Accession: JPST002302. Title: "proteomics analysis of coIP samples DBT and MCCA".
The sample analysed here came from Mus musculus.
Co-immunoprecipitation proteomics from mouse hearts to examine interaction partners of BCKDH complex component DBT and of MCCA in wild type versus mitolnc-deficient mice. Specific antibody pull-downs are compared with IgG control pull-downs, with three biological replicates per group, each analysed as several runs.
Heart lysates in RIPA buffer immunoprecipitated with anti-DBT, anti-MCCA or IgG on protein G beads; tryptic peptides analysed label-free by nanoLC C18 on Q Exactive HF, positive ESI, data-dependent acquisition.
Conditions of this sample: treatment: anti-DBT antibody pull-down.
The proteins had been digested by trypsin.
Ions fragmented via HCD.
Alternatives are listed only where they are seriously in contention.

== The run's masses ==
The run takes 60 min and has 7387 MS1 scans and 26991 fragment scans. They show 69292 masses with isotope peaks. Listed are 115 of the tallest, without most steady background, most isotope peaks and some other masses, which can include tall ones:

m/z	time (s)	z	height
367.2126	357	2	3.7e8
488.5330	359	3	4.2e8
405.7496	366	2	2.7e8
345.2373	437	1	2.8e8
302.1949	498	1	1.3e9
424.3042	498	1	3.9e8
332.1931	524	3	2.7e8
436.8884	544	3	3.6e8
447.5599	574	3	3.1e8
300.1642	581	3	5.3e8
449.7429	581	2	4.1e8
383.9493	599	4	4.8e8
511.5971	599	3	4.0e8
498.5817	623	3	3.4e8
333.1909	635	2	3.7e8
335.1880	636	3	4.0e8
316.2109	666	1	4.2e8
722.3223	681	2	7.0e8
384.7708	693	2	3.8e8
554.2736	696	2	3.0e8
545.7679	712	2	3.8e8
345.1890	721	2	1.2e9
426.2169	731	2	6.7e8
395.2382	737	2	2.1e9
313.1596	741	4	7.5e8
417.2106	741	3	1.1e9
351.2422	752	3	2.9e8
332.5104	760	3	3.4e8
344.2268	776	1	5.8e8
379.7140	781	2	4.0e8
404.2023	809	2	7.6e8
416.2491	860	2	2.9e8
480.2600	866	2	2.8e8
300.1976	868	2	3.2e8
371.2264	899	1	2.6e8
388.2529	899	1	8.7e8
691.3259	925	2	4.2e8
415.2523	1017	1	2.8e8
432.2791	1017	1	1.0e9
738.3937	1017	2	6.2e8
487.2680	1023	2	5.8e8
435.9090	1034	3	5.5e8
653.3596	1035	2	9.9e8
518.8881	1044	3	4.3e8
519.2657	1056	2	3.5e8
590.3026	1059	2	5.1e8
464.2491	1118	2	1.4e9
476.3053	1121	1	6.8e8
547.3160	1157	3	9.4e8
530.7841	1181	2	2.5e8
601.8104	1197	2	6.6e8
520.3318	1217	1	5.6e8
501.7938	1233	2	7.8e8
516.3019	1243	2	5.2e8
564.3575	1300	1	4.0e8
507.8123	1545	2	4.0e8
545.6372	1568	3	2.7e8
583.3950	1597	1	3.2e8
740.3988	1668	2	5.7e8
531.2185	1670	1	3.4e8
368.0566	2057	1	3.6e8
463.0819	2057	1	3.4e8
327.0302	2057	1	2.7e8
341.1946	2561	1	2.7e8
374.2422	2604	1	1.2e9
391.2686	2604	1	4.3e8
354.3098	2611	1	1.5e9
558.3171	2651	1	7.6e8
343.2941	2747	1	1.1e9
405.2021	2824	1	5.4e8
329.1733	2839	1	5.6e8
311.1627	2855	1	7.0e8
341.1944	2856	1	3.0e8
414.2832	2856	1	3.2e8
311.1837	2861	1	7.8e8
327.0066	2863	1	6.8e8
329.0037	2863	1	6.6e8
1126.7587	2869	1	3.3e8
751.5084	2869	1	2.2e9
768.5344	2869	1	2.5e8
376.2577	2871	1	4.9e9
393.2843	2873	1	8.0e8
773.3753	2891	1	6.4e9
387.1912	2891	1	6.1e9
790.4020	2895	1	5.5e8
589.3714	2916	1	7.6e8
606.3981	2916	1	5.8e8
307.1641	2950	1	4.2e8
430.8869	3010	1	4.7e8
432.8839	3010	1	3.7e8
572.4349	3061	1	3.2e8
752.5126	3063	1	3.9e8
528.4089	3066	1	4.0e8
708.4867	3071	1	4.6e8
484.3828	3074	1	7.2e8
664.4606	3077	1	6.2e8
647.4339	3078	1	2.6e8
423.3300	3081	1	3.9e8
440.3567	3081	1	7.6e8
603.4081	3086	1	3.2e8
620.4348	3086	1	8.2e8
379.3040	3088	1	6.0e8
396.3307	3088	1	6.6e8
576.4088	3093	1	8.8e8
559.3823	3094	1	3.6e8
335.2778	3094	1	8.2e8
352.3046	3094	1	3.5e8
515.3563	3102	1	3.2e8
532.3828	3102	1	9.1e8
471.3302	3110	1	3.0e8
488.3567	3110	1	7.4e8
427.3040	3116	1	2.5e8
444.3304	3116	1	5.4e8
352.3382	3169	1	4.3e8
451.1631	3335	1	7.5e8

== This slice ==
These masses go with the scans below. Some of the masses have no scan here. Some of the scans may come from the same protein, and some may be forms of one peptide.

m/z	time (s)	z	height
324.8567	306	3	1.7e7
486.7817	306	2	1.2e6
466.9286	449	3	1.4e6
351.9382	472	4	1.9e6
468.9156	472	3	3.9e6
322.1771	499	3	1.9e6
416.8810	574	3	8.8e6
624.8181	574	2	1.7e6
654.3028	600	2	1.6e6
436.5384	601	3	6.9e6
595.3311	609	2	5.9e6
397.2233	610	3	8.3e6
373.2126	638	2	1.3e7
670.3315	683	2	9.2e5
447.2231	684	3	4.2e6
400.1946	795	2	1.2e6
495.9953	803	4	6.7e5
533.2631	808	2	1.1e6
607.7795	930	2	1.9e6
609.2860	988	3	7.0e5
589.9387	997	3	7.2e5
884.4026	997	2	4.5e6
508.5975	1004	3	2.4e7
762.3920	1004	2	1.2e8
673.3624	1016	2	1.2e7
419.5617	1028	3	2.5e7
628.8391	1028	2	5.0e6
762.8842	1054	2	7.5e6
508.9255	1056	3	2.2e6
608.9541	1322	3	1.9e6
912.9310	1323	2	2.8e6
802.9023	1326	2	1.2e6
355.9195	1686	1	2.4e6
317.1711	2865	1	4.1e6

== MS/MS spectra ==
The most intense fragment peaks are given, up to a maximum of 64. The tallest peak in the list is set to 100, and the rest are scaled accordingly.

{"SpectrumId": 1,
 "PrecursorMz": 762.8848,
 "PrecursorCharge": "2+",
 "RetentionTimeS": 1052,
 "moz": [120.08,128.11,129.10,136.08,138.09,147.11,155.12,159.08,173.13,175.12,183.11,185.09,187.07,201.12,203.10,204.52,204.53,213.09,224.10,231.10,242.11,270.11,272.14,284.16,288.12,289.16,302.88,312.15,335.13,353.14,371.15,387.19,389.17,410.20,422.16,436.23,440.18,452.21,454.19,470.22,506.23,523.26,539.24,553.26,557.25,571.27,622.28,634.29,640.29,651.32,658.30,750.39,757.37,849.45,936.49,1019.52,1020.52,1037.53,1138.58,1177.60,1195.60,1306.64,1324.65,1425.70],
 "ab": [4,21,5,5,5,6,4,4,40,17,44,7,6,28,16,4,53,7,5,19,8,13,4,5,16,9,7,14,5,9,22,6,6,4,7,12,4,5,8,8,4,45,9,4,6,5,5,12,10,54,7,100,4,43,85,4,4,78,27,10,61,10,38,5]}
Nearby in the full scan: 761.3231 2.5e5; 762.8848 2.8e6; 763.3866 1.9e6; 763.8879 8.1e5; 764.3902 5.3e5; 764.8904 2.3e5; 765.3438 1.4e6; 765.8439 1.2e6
Fragment assignments: 120.08 = imm(F), 159.08 = int GT, 173.13 = a_2, 175.12 = y_1, 183.11 = b_2-H2O, 185.09 = int TT-H2O, 187.07 = int Q[Deamidated]G, 201.12 = b_2, 203.10 = int TT, 213.09 = int TQ[Deamidated]-H2O, 231.10 = int TQ[Deamidated], 270.11 = int TQ[Deamidated]G-H2O, 272.14 = y_2-NH3, 288.12 = int TQ[Deamidated]G, 289.16 = y_2, 312.15 = b_3-H2O, 387.19 = b_4, 389.17 = int TQ[Deamidated]GT, 436.23 = y_3, 470.22 = b_5-H2O, 506.23 = y_4-NH3, 523.26 = y_4, 571.27 = b_6-H2O, 634.29 = y_5-NH3, 651.32 = y_5, 658.30 = b_7-H2O, 750.39 = y_6, 757.37 = b_8-H2O, 849.45 = y_7, 936.49 = y_8, 1019.52 = y_9-H2O, 1020.52 = y_9-H2O M+1, 1037.53 = y_9, 1138.58 = y_10, 1177.60 = y_11-H2O, 1195.60 = y_11, 1306.64 = y_12-H2O, 1324.65 = y_12, 1425.70 = y_13
Best match: VTQ[Deamidated]GTTSVVQSFNR
ID confidence: 99%

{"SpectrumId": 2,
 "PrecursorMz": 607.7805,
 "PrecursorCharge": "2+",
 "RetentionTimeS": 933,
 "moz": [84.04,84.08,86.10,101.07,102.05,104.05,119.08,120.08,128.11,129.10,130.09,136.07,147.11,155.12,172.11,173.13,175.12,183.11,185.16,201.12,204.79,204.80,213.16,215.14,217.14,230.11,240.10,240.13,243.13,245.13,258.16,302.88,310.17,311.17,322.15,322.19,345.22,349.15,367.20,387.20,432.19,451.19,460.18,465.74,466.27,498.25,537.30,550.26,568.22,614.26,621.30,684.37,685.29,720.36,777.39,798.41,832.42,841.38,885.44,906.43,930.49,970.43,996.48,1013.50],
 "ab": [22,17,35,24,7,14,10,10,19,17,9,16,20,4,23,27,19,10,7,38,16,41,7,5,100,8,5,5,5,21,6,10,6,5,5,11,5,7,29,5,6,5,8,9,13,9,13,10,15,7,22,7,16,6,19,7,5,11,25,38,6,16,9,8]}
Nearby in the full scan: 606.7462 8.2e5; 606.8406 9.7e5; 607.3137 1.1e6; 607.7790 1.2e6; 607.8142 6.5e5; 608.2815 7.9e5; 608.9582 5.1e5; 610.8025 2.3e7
Fragment assignments: 84.04 = imm(E-H2O), 86.10 = imm(L/I), 102.05 = imm(E), 104.05 = imm(M), 136.07 = imm(Y), 175.12 = y_1, 217.14 = a_2, 245.13 = b_2, 258.16 = y_2-CH4SO, 322.15 = y_2, 387.20 = y_3-CH4SO, 451.19 = y_3, 550.26 = y_4-CH4SO, 614.26 = y_4, 621.30 = y_5-CH4SO, 685.29 = y_5, 720.36 = y_6-CH4SO, 777.39 = y_7-CH4SO, 841.38 = y_7, 906.43 = y_8-CH4SO, 970.43 = y_8
Best match: MIEGVAYEM[Oxidation]R
ID confidence: 99%

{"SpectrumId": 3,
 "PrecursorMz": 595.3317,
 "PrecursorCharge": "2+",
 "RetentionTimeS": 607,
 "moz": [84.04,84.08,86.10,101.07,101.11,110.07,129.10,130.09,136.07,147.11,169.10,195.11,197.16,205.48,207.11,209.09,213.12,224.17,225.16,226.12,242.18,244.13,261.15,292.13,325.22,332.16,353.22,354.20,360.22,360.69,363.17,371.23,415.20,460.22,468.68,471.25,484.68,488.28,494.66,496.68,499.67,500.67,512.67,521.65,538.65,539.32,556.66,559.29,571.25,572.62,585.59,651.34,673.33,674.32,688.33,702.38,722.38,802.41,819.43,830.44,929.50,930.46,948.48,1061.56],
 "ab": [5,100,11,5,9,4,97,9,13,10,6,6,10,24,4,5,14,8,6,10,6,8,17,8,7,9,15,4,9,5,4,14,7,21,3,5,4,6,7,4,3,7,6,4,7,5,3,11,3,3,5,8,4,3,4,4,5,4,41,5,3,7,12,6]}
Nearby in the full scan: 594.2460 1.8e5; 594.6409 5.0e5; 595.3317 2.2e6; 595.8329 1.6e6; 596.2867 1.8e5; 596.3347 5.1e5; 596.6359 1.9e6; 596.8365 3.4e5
Fragment assignments: 84.04 = imm(E-H2O), 84.08 = imm(K-NH3), 86.10 = imm(L/I), 101.07 = imm(Q), 101.11 = a_1, 129.10 = y_1-H2O, 130.09 = y_1-NH3, 136.07 = imm(Y), 147.11 = y_1, 224.17 = b_2-H2O, 225.16 = b_2-NH3, 242.18 = b_2, 244.13 = y_2-NH3, 261.15 = y_2, 332.16 = int PAY, 353.22 = b_3-H2O, 354.20 = b_3-NH3, 360.22 = y_3, 363.17 = int AYQ, 371.23 = b_3, 460.22 = int PAYQ, 471.25 = y_4-NH3, 488.28 = y_4, 539.32 = b_5, 559.29 = int PAYQV, 651.34 = y_5, 673.33 = int PAYQVN, 702.38 = b_6, 722.38 = y_6, 802.41 = y_7-NH3, 819.43 = y_7, 830.44 = b_7, 929.50 = b_8, 930.46 = y_8-H2O, 948.48 = y_8, 1061.56 = y_9
Best match: KLEPAYQVNK
ID confidence: 99%

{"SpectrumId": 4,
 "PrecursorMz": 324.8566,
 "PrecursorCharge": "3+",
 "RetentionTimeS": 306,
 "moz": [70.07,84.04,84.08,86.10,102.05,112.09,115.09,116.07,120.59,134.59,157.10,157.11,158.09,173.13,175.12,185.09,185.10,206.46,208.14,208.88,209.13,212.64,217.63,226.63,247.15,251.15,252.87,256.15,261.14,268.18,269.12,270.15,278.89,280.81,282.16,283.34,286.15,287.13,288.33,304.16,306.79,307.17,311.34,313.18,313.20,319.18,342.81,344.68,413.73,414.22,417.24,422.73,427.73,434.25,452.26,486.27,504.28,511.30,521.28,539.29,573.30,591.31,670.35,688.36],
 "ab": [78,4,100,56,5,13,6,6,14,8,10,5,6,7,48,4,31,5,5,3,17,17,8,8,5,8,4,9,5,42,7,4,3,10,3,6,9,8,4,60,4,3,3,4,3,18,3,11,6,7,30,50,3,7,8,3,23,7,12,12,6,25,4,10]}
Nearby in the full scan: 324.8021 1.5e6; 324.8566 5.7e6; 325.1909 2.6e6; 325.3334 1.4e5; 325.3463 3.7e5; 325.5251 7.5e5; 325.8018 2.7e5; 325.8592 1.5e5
Fragment assignments: 70.07 = a_1, 84.04 = imm(E-H2O), 84.08 = imm(K-NH3), 86.10 = imm(L/I), 102.05 = imm(E), 112.09 = imm(R-NH3), 157.10 = b_3^2, 157.11 = y_1-H2O, 158.09 = y_1-NH3, 175.12 = y_1, 208.14 = b_2-H2O, 209.13 = y_3^2, 226.63 = b_4-NH3^2, 270.15 = b_5-NH3^2, 286.15 = y_2-H2O, 287.13 = y_2-NH3, 304.16 = y_2, 319.18 = prec-NH3^3, 417.24 = y_3, 452.26 = b_4-NH3, 486.27 = y_4-H2O, 504.28 = y_4, 539.29 = b_5-NH3
Best match: [Delta:H(2)C(2)]-AKSRSLER
ID confidence: 90%

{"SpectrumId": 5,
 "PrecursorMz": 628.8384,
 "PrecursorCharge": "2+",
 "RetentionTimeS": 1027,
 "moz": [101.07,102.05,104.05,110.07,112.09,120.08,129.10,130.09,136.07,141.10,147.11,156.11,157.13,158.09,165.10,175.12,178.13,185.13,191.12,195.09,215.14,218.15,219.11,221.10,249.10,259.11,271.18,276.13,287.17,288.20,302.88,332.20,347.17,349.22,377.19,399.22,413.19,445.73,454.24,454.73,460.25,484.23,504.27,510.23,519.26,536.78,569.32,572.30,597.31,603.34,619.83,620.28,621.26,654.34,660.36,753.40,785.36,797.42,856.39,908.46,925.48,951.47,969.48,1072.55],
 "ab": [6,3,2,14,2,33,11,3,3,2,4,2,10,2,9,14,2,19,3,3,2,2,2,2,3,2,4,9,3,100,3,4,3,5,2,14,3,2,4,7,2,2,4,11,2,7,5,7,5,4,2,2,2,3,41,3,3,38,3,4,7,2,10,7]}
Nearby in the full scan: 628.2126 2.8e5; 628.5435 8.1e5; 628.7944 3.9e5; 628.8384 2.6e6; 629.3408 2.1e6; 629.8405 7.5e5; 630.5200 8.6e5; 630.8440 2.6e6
Fragment assignments: 101.07 = imm(Q), 110.07 = imm(H), 112.09 = imm(R-NH3), 120.08 = imm(F), 157.13 = a_2, 158.09 = y_1-NH3, 175.12 = y_1, 185.13 = b_2, 191.12 = int AF-CO, 195.09 = int HG, 219.11 = int AF, 271.18 = y_2-NH3, 276.13 = int FQ, 288.20 = y_2, 332.20 = b_3, 347.17 = int AFQ, 399.22 = y_7^2, 413.19 = int FQH, 454.24 = y_8-H2O^2, 454.73 = y_8-NH3^2, 460.25 = b_4, 484.23 = int AFQH, 504.27 = y_4, 536.78 = y_9^2, 569.32 = a_5, 572.30 = y_10^2, 597.31 = b_5, 603.34 = y_5, 619.83 = prec-H2O^2, 654.34 = b_6, 660.36 = y_6, 753.40 = b_7, 797.42 = y_7, 908.46 = y_8-NH3, 925.48 = y_8, 951.47 = b_9-H2O, 969.48 = b_9, 1072.55 = y_9
Best match: IAFQHGVTDLR
ID confidence: 99%

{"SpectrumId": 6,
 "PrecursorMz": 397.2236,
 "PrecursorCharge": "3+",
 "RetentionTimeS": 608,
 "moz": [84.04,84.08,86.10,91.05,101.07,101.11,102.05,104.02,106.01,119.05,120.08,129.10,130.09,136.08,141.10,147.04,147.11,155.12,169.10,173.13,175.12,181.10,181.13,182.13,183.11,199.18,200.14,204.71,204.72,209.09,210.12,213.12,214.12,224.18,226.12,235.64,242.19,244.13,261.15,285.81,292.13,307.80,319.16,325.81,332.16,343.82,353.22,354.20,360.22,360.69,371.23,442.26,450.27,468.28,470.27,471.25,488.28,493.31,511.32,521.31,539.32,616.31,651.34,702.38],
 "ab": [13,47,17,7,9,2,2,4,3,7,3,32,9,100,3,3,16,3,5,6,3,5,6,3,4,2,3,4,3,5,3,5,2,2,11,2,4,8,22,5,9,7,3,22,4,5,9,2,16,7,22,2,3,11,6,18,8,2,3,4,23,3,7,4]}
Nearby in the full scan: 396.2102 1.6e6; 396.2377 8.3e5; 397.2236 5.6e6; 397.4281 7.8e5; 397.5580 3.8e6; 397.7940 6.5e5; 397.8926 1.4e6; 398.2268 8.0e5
The same neutral mass as scan 3, in a different charge state and at about the same time. Recurring here: that scan's b_3, b_5, b_6, y_1, y_2, y_3, y_4 and y_5.
Fragment assignments: 84.04 = imm(E-H2O), 84.08 = imm(K-NH3), 86.10 = imm(L/I), 101.07 = imm(Q), 101.11 = a_1, 102.05 = imm(E), 129.10 = y_1-H2O, 130.09 = y_1-NH3, 136.08 = imm(Y), 141.10 = int PA-CO, 147.11 = y_1, 169.10 = int PA, 214.12 = int VN, 224.18 = b_2-H2O, 242.19 = b_2, 244.13 = y_2-NH3, 261.15 = y_2, 292.13 = int YQ, 332.16 = int PAY, 353.22 = b_3-H2O, 354.20 = b_3-NH3, 360.22 = y_3, 371.23 = b_3, 450.27 = b_4-H2O, 468.28 = b_4, 470.27 = y_4-H2O, 471.25 = y_4-NH3, 488.28 = y_4, 511.32 = a_5, 521.31 = b_5-H2O, 539.32 = b_5, 651.34 = y_5, 702.38 = b_6
Best match: KLEPAYQVNK
ID confidence: 99%

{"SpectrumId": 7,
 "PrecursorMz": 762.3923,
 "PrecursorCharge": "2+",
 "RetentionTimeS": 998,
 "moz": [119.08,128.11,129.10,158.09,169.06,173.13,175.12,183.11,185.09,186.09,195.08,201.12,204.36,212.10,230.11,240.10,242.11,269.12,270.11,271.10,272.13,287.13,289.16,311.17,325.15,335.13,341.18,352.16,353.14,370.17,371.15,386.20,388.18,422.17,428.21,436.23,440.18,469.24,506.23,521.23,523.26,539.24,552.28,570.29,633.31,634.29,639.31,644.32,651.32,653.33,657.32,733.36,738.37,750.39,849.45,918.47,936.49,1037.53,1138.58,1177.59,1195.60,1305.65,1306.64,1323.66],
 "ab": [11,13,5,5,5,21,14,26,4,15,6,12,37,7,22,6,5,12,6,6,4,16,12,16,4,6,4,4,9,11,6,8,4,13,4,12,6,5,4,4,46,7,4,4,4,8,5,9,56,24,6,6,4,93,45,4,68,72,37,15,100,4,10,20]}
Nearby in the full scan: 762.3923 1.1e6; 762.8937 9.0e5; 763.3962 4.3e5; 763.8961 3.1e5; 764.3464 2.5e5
Against scan 1, this peptide measures about 0.99 Da lighter. Recurring here: that scan's y_4, y_5, y_6, y_7, y_8, y_9, y_10 and y_11. Shifted by that mass: that scan's b_4 to 386.20, y_12 to 1323.66.
Fragment assignments: 158.09 = y_1-NH3, 173.13 = a_2, 175.12 = y_1, 183.11 = b_2-H2O, 186.09 = int QG, 201.12 = b_2, 212.10 = int TQ-H2O, 230.11 = int TQ, 269.12 = int TQG-H2O, 272.13 = y_2-NH3, 287.13 = int TQG, 289.16 = y_2, 311.17 = b_3-H2O, 386.20 = b_4, 388.18 = int TQGT, 436.23 = y_3, 469.24 = b_5-H2O, 506.23 = y_4-NH3, 523.26 = y_4, 570.29 = b_6-H2O, 633.31 = y_5-H2O, 634.29 = y_5-NH3, 651.32 = y_5, 653.33 = y_12-H2O^2, 657.32 = b_7-H2O, 733.36 = y_6-NH3, 750.39 = y_6, 849.45 = y_7, 918.47 = y_8-H2O, 936.49 = y_8, 1037.53 = y_9, 1138.58 = y_10, 1177.59 = y_11-H2O, 1195.60 = y_11, 1305.65 = y_12-H2O, 1306.64 = y_12-NH3, 1323.66 = y_12
Best match: VTQGTTSVVQSFNR
ID confidence: 99%

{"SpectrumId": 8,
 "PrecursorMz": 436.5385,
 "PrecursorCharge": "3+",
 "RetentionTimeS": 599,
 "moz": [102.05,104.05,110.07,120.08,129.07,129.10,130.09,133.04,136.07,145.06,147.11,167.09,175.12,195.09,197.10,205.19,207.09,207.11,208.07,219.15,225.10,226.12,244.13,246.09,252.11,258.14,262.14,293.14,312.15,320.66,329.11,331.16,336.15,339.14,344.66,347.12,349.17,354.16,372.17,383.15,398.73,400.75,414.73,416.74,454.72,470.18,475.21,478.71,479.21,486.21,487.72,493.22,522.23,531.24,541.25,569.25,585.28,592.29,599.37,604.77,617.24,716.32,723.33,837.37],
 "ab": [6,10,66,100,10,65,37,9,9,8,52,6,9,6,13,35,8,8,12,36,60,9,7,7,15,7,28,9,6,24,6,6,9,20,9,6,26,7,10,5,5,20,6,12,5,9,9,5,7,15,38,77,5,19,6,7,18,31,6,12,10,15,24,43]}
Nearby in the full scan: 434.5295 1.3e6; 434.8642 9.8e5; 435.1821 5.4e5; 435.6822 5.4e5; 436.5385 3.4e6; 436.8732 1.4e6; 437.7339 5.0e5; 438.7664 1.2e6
Fragment assignments: 104.05 = imm(M), 110.07 = imm(H), 120.08 = imm(F), 129.10 = y_1-H2O, 130.09 = y_1-NH3, 145.06 = int GS, 147.11 = y_1, 197.10 = int SH-CO, 207.09 = int SH-H2O, 219.15 = a_2, 225.10 = int SH, 244.13 = y_2-H2O, 246.09 = int NM, 252.11 = int HN, 262.14 = y_2, 293.14 = b_5^2, 331.16 = y_3-H2O, 339.14 = int SHN, 347.12 = int GSSD, 349.17 = y_3, 354.16 = int FSH-H2O, 372.17 = int FSH, 383.15 = int HNM, 470.18 = int SHNM, 475.21 = y_5-H2O, 478.71 = y_9-H2O^2, 479.21 = y_9-NH3^2, 486.21 = int FSHN, 487.72 = y_9^2, 493.22 = y_5, 522.23 = y_10-H2O^2, 531.24 = y_10^2, 585.28 = b_5, 592.29 = y_6, 604.77 = y_11^2, 716.32 = b_6, 723.33 = y_7, 837.37 = y_8
Best match: VFSHNMVGSSDK
ID confidence: 99%

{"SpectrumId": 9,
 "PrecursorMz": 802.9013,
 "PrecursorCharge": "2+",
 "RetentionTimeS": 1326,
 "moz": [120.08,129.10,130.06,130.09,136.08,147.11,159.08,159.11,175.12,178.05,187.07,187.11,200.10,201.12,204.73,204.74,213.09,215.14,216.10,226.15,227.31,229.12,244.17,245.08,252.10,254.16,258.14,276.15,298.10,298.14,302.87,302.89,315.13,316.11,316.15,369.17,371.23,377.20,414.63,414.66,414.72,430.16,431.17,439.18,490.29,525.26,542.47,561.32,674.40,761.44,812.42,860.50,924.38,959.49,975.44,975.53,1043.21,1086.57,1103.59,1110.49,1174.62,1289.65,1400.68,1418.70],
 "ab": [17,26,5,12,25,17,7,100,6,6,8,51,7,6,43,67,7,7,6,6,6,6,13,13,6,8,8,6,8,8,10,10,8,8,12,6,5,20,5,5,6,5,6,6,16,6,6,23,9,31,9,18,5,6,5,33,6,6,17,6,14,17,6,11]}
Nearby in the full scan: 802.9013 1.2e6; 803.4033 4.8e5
Fragment assignments: 129.10 = y_1-H2O, 130.09 = y_1-NH3, 147.11 = y_1, 159.08 = int DA-CO, 159.11 = a_2, 187.07 = int DA, 187.11 = b_2, 200.10 = int AQ, 201.12 = int SL, 215.14 = int LT, 229.12 = int VE, 245.08 = int ED, 258.14 = y_2-H2O, 276.15 = y_2, 298.10 = int EDA-H2O, 298.14 = b_3-H2O, 315.13 = int DAQ, 316.11 = int EDA, 316.15 = b_3, 371.23 = int VSLA, 377.20 = y_3, 430.16 = int DAQD, 431.17 = b_4, 490.29 = y_4, 561.32 = y_5, 674.40 = y_6, 761.44 = y_7, 860.50 = y_8, 975.53 = y_9, 1086.57 = y_10-NH3, 1103.59 = y_10, 1174.62 = y_11, 1289.65 = y_12, 1400.68 = y_13-H2O, 1418.70 = y_13
Best match: SVEDAQDVSLALTQ[Deamidated]K
ID confidence: 99%

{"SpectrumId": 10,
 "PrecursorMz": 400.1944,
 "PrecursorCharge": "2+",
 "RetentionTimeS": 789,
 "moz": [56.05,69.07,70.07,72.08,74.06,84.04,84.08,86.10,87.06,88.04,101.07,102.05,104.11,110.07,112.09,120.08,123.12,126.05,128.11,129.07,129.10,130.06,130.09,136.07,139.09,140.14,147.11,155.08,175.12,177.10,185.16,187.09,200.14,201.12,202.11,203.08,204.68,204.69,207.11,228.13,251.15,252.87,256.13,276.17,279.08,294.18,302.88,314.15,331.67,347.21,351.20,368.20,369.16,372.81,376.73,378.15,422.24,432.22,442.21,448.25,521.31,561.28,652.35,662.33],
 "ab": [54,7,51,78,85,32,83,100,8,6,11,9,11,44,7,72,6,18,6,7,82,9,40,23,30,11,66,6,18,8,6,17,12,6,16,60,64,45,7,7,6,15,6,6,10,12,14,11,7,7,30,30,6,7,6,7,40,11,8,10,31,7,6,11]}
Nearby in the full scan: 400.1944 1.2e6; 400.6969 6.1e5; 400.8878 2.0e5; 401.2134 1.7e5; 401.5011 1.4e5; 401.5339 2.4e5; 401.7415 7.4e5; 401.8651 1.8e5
Fragment assignments: 72.08 = imm(V), 84.08 = imm(K-NH3), 120.08 = imm(F), 129.10 = y_1-H2O, 130.09 = y_1-NH3, 147.11 = y_1, 228.13 = int VAG, 276.17 = y_2-H2O, 279.08 = b_2, 294.18 = y_2, 314.15 = b_3-CH4SO, 351.20 = y_3, 368.20 = prec-CH4SO^2, 378.15 = b_3, 422.24 = y_4, 442.21 = b_5-CH4SO, 521.31 = y_5, 652.35 = y_6
Best match: M[Oxidation]MVAGFK
ID confidence: 95%

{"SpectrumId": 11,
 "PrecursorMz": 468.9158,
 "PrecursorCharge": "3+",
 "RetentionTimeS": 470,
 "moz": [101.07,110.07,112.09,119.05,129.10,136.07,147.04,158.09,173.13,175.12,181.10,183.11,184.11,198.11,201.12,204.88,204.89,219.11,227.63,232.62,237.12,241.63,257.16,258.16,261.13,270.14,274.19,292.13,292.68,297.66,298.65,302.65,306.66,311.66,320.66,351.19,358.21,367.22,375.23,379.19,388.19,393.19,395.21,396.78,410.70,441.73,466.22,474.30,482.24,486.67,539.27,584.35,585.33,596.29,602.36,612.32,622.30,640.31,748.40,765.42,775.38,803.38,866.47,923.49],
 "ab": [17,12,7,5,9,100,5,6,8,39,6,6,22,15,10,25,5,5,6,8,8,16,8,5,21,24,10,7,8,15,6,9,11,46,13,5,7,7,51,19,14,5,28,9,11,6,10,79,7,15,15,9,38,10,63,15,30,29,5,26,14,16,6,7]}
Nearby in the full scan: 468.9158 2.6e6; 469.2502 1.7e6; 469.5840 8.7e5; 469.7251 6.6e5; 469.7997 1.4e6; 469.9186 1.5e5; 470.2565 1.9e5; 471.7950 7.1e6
Fragment assignments: 101.07 = imm(Q), 110.07 = imm(H), 112.09 = imm(R-NH3), 136.07 = imm(Y), 158.09 = y_1-NH3, 173.13 = int VT-CO, 175.12 = y_1, 183.11 = int VT-H2O, 198.11 = b_3^2, 201.12 = int VT, 232.62 = b_4-H2O^2, 241.63 = b_4^2, 257.16 = y_2-NH3, 258.16 = b_2, 261.13 = b_5-H2O^2, 270.14 = b_5^2, 274.19 = y_2, 292.13 = int YQ, 292.68 = y_5-H2O^2, 311.66 = b_6-H2O^2, 320.66 = b_6^2, 358.21 = y_3-NH3, 367.22 = a_3, 375.23 = y_3, 393.19 = b_7-H2O^2, 395.21 = b_3, 466.22 = b_8^2, 474.30 = y_4, 482.24 = b_4, 539.27 = b_5, 584.35 = y_5-H2O, 585.33 = y_5-NH3, 602.36 = y_5, 612.32 = a_6, 622.30 = b_6-H2O, 640.31 = b_6, 748.40 = y_6-NH3, 765.42 = y_6, 775.38 = a_7, 803.38 = b_7, 866.47 = y_7, 923.49 = y_8
Best match: RTHSGTYQVTVR
ID confidence: 99%

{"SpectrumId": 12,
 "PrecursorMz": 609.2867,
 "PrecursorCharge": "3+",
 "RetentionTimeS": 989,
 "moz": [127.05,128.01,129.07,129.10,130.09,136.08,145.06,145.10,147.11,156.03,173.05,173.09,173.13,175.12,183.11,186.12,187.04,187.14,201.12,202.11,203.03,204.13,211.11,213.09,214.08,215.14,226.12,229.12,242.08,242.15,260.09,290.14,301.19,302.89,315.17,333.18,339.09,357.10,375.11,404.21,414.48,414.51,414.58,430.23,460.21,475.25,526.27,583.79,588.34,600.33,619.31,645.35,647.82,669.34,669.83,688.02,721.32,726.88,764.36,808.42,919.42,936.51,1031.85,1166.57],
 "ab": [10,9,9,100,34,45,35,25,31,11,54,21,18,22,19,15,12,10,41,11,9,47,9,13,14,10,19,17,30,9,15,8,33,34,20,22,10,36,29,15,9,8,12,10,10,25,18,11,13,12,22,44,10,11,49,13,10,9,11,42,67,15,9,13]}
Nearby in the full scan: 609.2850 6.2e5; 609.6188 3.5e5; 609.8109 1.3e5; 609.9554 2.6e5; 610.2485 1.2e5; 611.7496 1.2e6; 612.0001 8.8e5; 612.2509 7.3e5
Fragment assignments: 129.10 = y_1-H2O, 130.09 = y_1-NH3, 136.08 = imm(Y), 145.06 = a_2, 145.10 = int TA-CO, 147.11 = y_1, 173.05 = b_2, 173.09 = int TA, 186.12 = y_2-H2O, 187.14 = int IT-CO, 201.12 = int DI-CO, 204.13 = y_2, 215.14 = int IT, 229.12 = int DI, 242.08 = b_3-H2O, 242.15 = int GLA, 260.09 = b_3, 315.17 = y_3-H2O, 333.18 = y_3, 357.10 = b_4-H2O, 375.11 = b_4, 404.21 = y_4, 475.25 = y_5, 526.27 = y_10^2, 583.79 = y_11^2, 588.34 = y_6, 619.31 = y_12^2, 645.35 = y_7, 669.83 = y_13^2, 808.42 = y_8, 936.51 = y_9, 1166.57 = y_11
Best match: DGSDITAN[Deamidated]DKYGLAAEGK
ID confidence: 99%

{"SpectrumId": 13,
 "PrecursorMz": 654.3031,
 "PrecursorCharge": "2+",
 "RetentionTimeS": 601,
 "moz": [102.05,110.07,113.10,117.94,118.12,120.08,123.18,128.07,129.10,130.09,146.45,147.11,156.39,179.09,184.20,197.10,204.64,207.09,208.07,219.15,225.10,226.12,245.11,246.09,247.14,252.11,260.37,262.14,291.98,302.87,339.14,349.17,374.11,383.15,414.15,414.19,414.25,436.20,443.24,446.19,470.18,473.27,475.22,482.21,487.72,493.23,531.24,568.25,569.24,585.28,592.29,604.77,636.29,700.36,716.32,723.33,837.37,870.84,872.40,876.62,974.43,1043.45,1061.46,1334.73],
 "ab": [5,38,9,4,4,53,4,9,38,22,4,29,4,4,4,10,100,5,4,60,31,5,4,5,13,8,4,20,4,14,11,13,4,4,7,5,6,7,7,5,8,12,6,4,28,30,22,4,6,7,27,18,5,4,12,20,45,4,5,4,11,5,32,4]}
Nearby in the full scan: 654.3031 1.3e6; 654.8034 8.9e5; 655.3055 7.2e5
Same neutral mass as scan 8, at another charge and at about the same time. The peaks in common include that scan's y_3, y_5, y_6, y_7, y_8, y_9^2, y_10^2 and y_11^2.
Fragment assignments: 110.07 = imm(H), 120.08 = imm(F), 129.10 = y_1-H2O, 130.09 = y_1-NH3, 147.11 = y_1, 197.10 = int SH-CO, 207.09 = int SH-H2O, 219.15 = a_2, 225.10 = int SH, 245.11 = y_2-NH3, 246.09 = int NM, 247.14 = b_2, 252.11 = int HN, 262.14 = y_2, 339.14 = int SHN, 349.17 = y_3, 383.15 = int HNM, 436.20 = y_4, 470.18 = int SHNM, 475.22 = y_5-H2O, 482.21 = int HNMV, 487.72 = y_9^2, 493.23 = y_5, 531.24 = y_10^2, 568.25 = b_5-NH3, 585.28 = b_5, 592.29 = y_6, 604.77 = y_11^2, 716.32 = b_6, 723.33 = y_7, 837.37 = y_8, 872.40 = b_8, 974.43 = y_9, 1043.45 = y_10-H2O, 1061.46 = y_10
Best match: VFSHNMVGSSDK
ID confidence: 99%

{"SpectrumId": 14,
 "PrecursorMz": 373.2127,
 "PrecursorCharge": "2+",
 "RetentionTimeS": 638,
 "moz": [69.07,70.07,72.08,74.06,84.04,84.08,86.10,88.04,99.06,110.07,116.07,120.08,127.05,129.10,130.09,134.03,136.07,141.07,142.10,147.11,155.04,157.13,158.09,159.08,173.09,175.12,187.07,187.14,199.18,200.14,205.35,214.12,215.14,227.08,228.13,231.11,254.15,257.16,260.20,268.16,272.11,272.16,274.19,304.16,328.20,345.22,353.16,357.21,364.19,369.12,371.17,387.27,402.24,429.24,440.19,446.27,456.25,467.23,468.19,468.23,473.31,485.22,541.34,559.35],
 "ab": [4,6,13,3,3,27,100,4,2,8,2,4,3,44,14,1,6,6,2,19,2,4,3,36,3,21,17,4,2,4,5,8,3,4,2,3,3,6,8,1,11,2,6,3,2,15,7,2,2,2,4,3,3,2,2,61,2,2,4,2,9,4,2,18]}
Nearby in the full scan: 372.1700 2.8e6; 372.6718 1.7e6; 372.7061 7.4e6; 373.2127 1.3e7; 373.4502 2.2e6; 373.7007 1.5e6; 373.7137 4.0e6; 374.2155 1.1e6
Fragment assignments: 72.08 = imm(V), 74.06 = imm(T), 86.10 = imm(L/I), 88.04 = a_1, 158.09 = y_1-NH3, 159.08 = a_2, 173.09 = int TA, 175.12 = y_1, 187.07 = b_2, 187.14 = int IT-CO, 215.14 = int IT, 257.16 = y_2-NH3, 272.16 = a_3, 274.19 = y_2, 328.20 = y_3-NH3, 345.22 = y_3, 357.21 = int AITA, 429.24 = y_4-NH3, 446.27 = y_4, 541.34 = y_5-H2O, 559.35 = y_5
Best match: DAITAVR
ID confidence: 99%

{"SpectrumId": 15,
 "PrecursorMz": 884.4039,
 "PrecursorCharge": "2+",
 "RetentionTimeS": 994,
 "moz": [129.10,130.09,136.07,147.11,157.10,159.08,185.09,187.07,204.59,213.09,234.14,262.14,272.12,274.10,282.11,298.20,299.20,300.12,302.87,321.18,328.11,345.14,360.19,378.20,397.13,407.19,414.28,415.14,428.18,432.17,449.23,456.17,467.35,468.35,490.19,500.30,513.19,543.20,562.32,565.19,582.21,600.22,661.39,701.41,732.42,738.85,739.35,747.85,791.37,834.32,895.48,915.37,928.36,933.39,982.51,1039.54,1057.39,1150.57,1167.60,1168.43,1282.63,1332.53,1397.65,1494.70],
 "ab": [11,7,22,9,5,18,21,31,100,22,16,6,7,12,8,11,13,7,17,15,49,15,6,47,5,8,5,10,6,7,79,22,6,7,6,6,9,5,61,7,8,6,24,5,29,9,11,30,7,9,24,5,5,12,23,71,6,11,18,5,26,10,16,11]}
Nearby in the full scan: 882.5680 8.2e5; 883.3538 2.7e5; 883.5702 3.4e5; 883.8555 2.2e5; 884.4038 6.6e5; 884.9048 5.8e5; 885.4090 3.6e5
Fragment assignments: 129.10 = y_1-H2O, 130.09 = y_1-NH3, 136.07 = imm(Y), 147.11 = y_1, 157.10 = int SP-CO, 159.08 = a_2, 185.09 = int SP, 187.07 = b_2, 213.09 = int PD, 234.14 = y_2, 274.10 = b_3, 282.11 = int SPD-H2O, 300.12 = int SPD, 321.18 = y_3, 328.11 = int PDD, 360.19 = y_4-H2O, 378.20 = y_4, 415.14 = int SPDD, 449.23 = y_5, 456.17 = int PDDQ, 513.19 = int PDDQG, 562.32 = y_6, 600.22 = int PDDQGS, 661.39 = y_7, 732.42 = y_8, 738.85 = y_15-H2O^2, 739.35 = y_15-NH3^2, 747.85 = y_15^2, 791.37 = y_16^2, 895.48 = y_9, 982.51 = y_10, 1039.54 = y_11, 1150.57 = y_12-NH3, 1167.60 = y_12, 1282.63 = y_13, 1397.65 = y_14, 1494.70 = y_15
Best match: DASPDDQGSYAVIAGSSK
ID confidence: 99%

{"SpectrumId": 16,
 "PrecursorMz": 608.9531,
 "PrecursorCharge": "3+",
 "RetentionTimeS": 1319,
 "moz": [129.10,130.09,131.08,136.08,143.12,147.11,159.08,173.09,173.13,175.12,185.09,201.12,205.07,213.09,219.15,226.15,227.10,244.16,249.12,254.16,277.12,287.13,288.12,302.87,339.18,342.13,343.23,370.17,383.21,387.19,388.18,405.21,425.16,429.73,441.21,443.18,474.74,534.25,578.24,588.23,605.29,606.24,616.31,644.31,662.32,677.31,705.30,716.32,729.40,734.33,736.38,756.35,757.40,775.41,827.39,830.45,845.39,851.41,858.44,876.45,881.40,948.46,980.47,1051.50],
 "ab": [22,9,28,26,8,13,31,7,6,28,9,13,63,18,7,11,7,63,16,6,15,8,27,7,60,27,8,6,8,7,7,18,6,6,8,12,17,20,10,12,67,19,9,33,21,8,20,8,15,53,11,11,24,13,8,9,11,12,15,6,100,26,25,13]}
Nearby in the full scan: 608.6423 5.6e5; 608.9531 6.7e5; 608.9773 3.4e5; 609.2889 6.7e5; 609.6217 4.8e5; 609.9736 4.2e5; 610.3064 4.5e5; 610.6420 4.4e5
Fragment assignments: 131.08 = a_2, 159.08 = b_2, 175.12 = y_1, 287.13 = y_2-NH3, 288.12 = b_3, 387.19 = b_4, 388.18 = y_3-NH3, 405.21 = y_3, 534.25 = y_4, 605.29 = y_5, 716.32 = y_6-H2O, 734.33 = y_6, 756.35 = b_9-H2O, 827.39 = b_10-H2O, 845.39 = b_10, 881.40 = y_7, 980.47 = y_8, 1051.50 = y_9
Best match: SAEVTAGSAAVFEAETER
ID confidence: 90%

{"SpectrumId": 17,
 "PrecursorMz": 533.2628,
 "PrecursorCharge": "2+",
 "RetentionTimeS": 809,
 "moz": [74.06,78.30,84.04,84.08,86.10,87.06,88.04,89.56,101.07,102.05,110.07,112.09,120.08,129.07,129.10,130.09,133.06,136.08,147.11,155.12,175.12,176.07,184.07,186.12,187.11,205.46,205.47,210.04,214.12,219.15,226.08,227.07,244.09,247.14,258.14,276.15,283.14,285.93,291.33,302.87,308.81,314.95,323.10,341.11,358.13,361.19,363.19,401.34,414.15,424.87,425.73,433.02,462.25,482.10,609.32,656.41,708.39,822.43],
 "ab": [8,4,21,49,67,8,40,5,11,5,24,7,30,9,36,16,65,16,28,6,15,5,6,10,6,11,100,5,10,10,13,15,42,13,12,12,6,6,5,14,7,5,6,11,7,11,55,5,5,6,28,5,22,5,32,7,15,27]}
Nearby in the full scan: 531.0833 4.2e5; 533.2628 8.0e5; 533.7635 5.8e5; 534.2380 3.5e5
Fragment assignments: 84.04 = imm(Q-NH3), 84.08 = imm(K-NH3), 87.06 = imm(N), 88.04 = a_1, 101.07 = imm(Q), 120.08 = imm(F), 129.10 = y_1-H2O, 130.09 = y_1-NH3, 147.11 = y_1, 226.08 = b_2-H2O, 227.07 = b_2-NH3, 244.09 = b_2, 258.14 = y_2-H2O, 276.15 = y_2, 341.11 = b_3-NH3, 358.13 = b_3, 361.19 = int NVF, 363.19 = y_3, 462.25 = y_4, 609.32 = y_5, 708.39 = y_6, 822.43 = y_7
Best match: DQNVFVSQ[Deamidated]K
ID confidence: 99%

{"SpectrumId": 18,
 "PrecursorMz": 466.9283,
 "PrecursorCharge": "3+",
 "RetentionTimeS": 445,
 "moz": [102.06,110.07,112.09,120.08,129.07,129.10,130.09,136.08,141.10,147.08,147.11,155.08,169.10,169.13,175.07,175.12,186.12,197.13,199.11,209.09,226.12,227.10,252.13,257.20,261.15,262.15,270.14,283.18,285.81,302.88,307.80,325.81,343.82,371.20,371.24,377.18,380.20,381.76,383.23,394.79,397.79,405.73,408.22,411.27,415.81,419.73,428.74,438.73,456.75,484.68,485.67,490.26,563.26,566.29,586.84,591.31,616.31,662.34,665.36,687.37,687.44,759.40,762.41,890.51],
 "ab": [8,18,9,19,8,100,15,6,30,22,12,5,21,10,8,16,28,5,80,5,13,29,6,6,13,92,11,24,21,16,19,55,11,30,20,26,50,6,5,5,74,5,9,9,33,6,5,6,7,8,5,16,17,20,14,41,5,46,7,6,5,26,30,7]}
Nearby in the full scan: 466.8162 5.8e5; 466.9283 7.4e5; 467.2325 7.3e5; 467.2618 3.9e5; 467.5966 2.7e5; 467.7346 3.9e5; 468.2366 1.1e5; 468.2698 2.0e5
Fragment assignments: 102.06 = imm(E), 120.08 = imm(F), 129.10 = y_1-H2O, 130.09 = y_1-NH3, 147.11 = y_1, 199.11 = a_2, 209.09 = b_2-H2O, 227.10 = b_2, 261.15 = y_2, 283.18 = int PGK, 408.22 = y_3, 411.27 = int PGKK, 566.29 = y_5, 586.84 = y_11^2, 616.31 = int PVSAFN, 665.36 = y_6, 762.41 = y_7, 890.51 = y_8
Best match: PEPGKKPVSAFNK
ID confidence: 99%

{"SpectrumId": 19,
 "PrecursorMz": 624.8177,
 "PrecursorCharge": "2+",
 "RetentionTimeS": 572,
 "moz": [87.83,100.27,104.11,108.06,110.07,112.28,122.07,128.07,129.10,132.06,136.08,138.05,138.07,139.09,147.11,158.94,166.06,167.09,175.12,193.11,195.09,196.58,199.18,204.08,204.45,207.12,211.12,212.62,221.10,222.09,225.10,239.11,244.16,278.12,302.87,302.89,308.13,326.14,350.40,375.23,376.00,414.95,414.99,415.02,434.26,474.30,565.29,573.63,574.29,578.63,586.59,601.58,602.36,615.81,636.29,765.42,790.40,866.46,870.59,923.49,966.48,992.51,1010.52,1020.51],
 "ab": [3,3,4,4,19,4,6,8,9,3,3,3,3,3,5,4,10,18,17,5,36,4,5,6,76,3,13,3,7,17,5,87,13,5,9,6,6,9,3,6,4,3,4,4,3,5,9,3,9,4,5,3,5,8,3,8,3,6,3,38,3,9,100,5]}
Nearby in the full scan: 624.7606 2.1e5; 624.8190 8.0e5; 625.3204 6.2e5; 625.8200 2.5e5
Compared with scan 11, the neutral mass is about 156.10 Da lighter. Recurring here: that scan's y_1, y_3, y_4, y_5, y_6, y_7 and y_8. Shifted by that mass: that scan's b_3 to 239.11 (b_2 here), b_4 to 326.14 (b_3 here).
Fragment assignments: 110.07 = imm(H), 136.08 = imm(Y), 175.12 = y_1, 211.12 = a_2, 221.10 = b_2-H2O, 225.10 = int HS, 239.11 = b_2, 308.13 = b_3-H2O, 326.14 = b_3, 375.23 = y_3, 474.30 = y_4, 565.29 = y_10-H2O^2, 574.29 = y_10^2, 602.36 = y_5, 615.81 = prec-H2O^2, 765.42 = y_6, 866.46 = y_7, 923.49 = y_8, 992.51 = y_9-H2O, 1010.52 = y_9
Best match: THSGTYQVTVR
ID confidence: 99%

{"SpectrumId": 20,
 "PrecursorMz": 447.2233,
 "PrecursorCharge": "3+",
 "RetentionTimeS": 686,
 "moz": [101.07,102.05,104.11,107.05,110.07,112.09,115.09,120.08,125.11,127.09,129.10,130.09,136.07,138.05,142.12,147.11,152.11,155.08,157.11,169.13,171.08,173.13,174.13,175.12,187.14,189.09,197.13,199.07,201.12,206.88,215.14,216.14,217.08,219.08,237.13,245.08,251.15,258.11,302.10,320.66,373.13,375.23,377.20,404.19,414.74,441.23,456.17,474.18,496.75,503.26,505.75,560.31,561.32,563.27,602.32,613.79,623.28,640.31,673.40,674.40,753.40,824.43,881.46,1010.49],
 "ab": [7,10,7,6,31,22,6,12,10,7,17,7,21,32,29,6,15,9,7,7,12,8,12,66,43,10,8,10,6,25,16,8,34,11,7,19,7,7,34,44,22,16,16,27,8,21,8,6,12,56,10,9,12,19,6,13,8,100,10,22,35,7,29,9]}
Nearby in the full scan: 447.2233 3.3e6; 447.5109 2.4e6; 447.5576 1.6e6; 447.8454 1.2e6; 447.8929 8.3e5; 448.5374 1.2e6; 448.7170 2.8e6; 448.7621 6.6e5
Fragment assignments: 102.05 = imm(E), 110.07 = imm(H), 112.09 = imm(R-NH3), 157.11 = y_1-H2O, 175.12 = y_1, 187.14 = a_2, 189.09 = int TD-CO, 197.13 = b_2-H2O, 199.07 = int TD-H2O, 215.14 = b_2, 217.08 = int TD, 237.13 = int HV, 245.08 = int DE, 251.15 = int IH, 258.11 = int EGA, 302.10 = int DEG, 320.66 = y_5^2, 373.13 = int DEGA, 377.20 = y_6^2, 404.19 = y_3, 441.23 = y_8^2, 496.75 = y_9-H2O^2, 503.26 = y_4, 505.75 = y_9^2, 563.27 = y_10^2, 613.79 = y_11^2, 640.31 = y_5, 753.40 = y_6, 824.43 = y_7, 881.46 = y_8, 1010.49 = y_9
Best match: LTDEGAIHVNDR
ID confidence: 99%

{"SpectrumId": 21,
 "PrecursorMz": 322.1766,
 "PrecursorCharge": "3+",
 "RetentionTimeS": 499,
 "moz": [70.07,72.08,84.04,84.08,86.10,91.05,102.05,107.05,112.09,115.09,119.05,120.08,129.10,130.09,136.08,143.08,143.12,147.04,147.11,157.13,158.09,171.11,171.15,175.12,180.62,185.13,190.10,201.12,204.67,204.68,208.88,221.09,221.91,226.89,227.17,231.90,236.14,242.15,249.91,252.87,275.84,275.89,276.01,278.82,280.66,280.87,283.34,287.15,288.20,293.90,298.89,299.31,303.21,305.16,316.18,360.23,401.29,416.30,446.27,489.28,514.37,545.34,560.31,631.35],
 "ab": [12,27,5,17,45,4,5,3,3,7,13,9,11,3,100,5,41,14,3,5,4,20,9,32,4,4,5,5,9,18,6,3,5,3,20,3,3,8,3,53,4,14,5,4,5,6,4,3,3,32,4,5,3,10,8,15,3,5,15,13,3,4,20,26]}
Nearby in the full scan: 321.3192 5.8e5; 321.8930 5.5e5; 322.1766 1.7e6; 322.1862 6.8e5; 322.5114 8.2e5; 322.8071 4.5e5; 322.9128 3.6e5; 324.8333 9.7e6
Fragment assignments: 84.04 = imm(E-H2O), 84.08 = imm(K-NH3), 86.10 = imm(L/I), 102.05 = imm(E), 112.09 = imm(R-NH3), 136.08 = imm(Y), 158.09 = y_1-NH3, 175.12 = y_1, 180.62 = y_3^2, 221.09 = b_2, 236.14 = y_4-H2O^2, 242.15 = int GLA, 280.66 = y_5^2, 303.21 = y_2, 316.18 = y_6^2, 360.23 = y_3, 489.28 = y_4, 560.31 = y_5, 631.35 = y_6
Best match: YGLAAEGKR
ID confidence: 99%

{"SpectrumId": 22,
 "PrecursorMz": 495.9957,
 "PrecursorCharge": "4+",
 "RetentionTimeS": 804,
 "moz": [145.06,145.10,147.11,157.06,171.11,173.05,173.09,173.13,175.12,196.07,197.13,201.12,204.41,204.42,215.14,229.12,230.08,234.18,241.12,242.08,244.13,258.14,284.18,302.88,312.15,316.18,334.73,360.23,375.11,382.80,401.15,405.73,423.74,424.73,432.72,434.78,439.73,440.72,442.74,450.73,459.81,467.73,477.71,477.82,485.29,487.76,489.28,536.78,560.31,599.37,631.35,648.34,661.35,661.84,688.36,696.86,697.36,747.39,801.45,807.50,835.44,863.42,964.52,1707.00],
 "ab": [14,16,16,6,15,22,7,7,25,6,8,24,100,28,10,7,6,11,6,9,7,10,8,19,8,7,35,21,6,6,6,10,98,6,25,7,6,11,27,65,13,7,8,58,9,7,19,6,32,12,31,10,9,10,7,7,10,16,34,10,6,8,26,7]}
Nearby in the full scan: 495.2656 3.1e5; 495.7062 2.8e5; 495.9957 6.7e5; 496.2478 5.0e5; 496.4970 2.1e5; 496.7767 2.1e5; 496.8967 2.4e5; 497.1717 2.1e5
Compared with scan 21, the neutral mass is about 1016.45 Da heavier. Recurring here: scan 21's y_1, y_3, y_4, y_5, y_6 and y_6^2.
Fragment assignments: 145.06 = a_2, 173.05 = b_2, 175.12 = y_1, 242.08 = b_3-H2O, 316.18 = y_6^2, 360.23 = y_3, 375.11 = b_4, 489.28 = y_4, 560.31 = y_5, 631.35 = y_6, 661.35 = y_12^2, 661.84 = y_12^2 M+1, 696.86 = y_13^2, 697.36 = y_13^2 M+1, 747.39 = y_14^2, 801.45 = y_8, 964.52 = y_9
Best match: DGSDITANDKYGLAAEGKR
ID confidence: 99%

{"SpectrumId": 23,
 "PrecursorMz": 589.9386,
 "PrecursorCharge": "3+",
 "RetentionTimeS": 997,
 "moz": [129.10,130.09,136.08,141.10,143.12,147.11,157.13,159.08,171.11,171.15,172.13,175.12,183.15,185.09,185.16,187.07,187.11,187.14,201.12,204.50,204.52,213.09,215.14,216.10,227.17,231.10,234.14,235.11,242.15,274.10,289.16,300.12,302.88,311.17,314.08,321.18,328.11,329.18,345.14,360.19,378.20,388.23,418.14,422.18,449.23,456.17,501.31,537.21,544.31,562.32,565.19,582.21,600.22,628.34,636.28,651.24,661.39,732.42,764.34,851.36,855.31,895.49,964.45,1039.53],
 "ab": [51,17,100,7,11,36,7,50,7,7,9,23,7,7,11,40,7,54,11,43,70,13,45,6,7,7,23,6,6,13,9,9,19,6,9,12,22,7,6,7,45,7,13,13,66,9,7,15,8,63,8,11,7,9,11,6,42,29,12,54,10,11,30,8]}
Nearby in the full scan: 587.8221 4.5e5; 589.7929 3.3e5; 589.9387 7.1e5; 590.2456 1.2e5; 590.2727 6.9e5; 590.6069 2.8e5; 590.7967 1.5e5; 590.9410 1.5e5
Same neutral mass as scan 15, in a different charge state and at about the same time. Shared peaks include that scan's y_3, y_4, y_5, y_6, y_7, y_8, y_9 and y_11.
Fragment assignments: 129.10 = y_1-H2O, 130.09 = y_1-NH3, 136.08 = imm(Y), 143.12 = int AV-CO, 147.11 = y_1, 159.08 = a_2, 171.11 = int AV, 185.09 = int SP, 187.07 = b_2, 213.09 = int PD, 216.10 = int AGS, 234.14 = y_2, 235.11 = int YA, 242.15 = int IAG, 274.10 = b_3, 300.12 = int SPD, 321.18 = y_3, 328.11 = int PDD, 329.18 = int IAGS, 360.19 = y_4-H2O, 378.20 = y_4, 449.23 = y_5, 456.17 = int PDDQ, 544.31 = y_6-H2O, 562.32 = y_6, 600.22 = int PDDQGS, 661.39 = y_7, 732.42 = y_8, 855.31 = b_9-H2O, 895.49 = y_9, 1039.53 = y_11
Best match: DASPDDQGSYAVIAGSSK
ID confidence: 99%

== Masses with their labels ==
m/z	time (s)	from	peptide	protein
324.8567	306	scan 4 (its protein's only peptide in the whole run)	[Delta:H(2)C(2)]-AKSRSLER	Prp4k (rests on one peptide)
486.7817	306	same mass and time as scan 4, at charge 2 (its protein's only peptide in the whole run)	[Delta:H(2)C(2)]-AKSRSLER	Prp4k (rests on one peptide)
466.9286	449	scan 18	PEPGKKPVSAFNK	Mybpc3
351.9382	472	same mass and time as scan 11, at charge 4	RTHSGTYQVTVR	Mybpc3
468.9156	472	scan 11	RTHSGTYQVTVR	Mybpc3
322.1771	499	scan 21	YGLAAEGKR	Mybpc3
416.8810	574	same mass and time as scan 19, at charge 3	THSGTYQVTVR	Mybpc3
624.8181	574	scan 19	THSGTYQVTVR	Mybpc3
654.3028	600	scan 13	VFSHNMVGSSDK	Mybpc3
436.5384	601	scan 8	VFSHNMVGSSDK	Mybpc3
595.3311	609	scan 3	KLEPAYQVNK	Mybpc3
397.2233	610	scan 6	KLEPAYQVNK	Mybpc3
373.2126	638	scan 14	DAITAVR	Col6a3
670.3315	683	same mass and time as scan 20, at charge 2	LTDEGAIHVNDR	Sec24b
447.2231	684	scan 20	LTDEGAIHVNDR	Sec24b
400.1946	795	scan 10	M[Oxidation]MVAGFK	Hnrnpu
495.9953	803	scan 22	DGSDITANDKYGLAAEGKR	Mybpc3
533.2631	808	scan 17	DQNVFVSQ[Deamidated]K	Col6a3
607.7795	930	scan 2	MIEGVAYEM[Oxidation]R	Mybpc3
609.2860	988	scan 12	DGSDITAN[Deamidated]DKYGLAAEGK	Mybpc3
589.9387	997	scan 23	DASPDDQGSYAVIAGSSK	Mybpc3
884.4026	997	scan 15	DASPDDQGSYAVIAGSSK	Mybpc3
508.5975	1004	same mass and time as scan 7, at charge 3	VTQGTTSVVQSFNR	-
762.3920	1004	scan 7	VTQGTTSVVQSFNR	-
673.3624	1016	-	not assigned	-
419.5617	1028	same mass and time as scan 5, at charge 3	IAFQHGVTDLR	a variant or close relative of Mybpc3
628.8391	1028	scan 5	IAFQHGVTDLR	a variant or close relative of Mybpc3
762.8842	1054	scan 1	VTQ[Deamidated]GTTSVVQSFNR	-
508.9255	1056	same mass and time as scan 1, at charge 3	VTQ[Deamidated]GTTSVVQSFNR	-
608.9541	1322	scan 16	SAEVTAGSAAVFEAETER	Mybpc3
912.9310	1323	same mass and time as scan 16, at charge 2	SAEVTAGSAAVFEAETER	Mybpc3
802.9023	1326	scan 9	SVEDAQDVSLALTQ[Deamidated]K	Col6a3
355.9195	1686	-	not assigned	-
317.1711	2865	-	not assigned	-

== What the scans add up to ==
- Scans 2, 3, 5, 6, 8, 11, 12, 13, 15, 16, 18, 19, 21, 22 and 23: 12 peptides of Myosin-binding protein C, cardiac-type (Mybpc3, O70468) or of its close relatives.
- Scans 9, 14 and 17: 3 peptides of Collagen, type VI, alpha 3 (Col6a3, J3QQ16). These scans cover residues 99-105, 1145-1159 and 1238-1246 of its 2677 residues.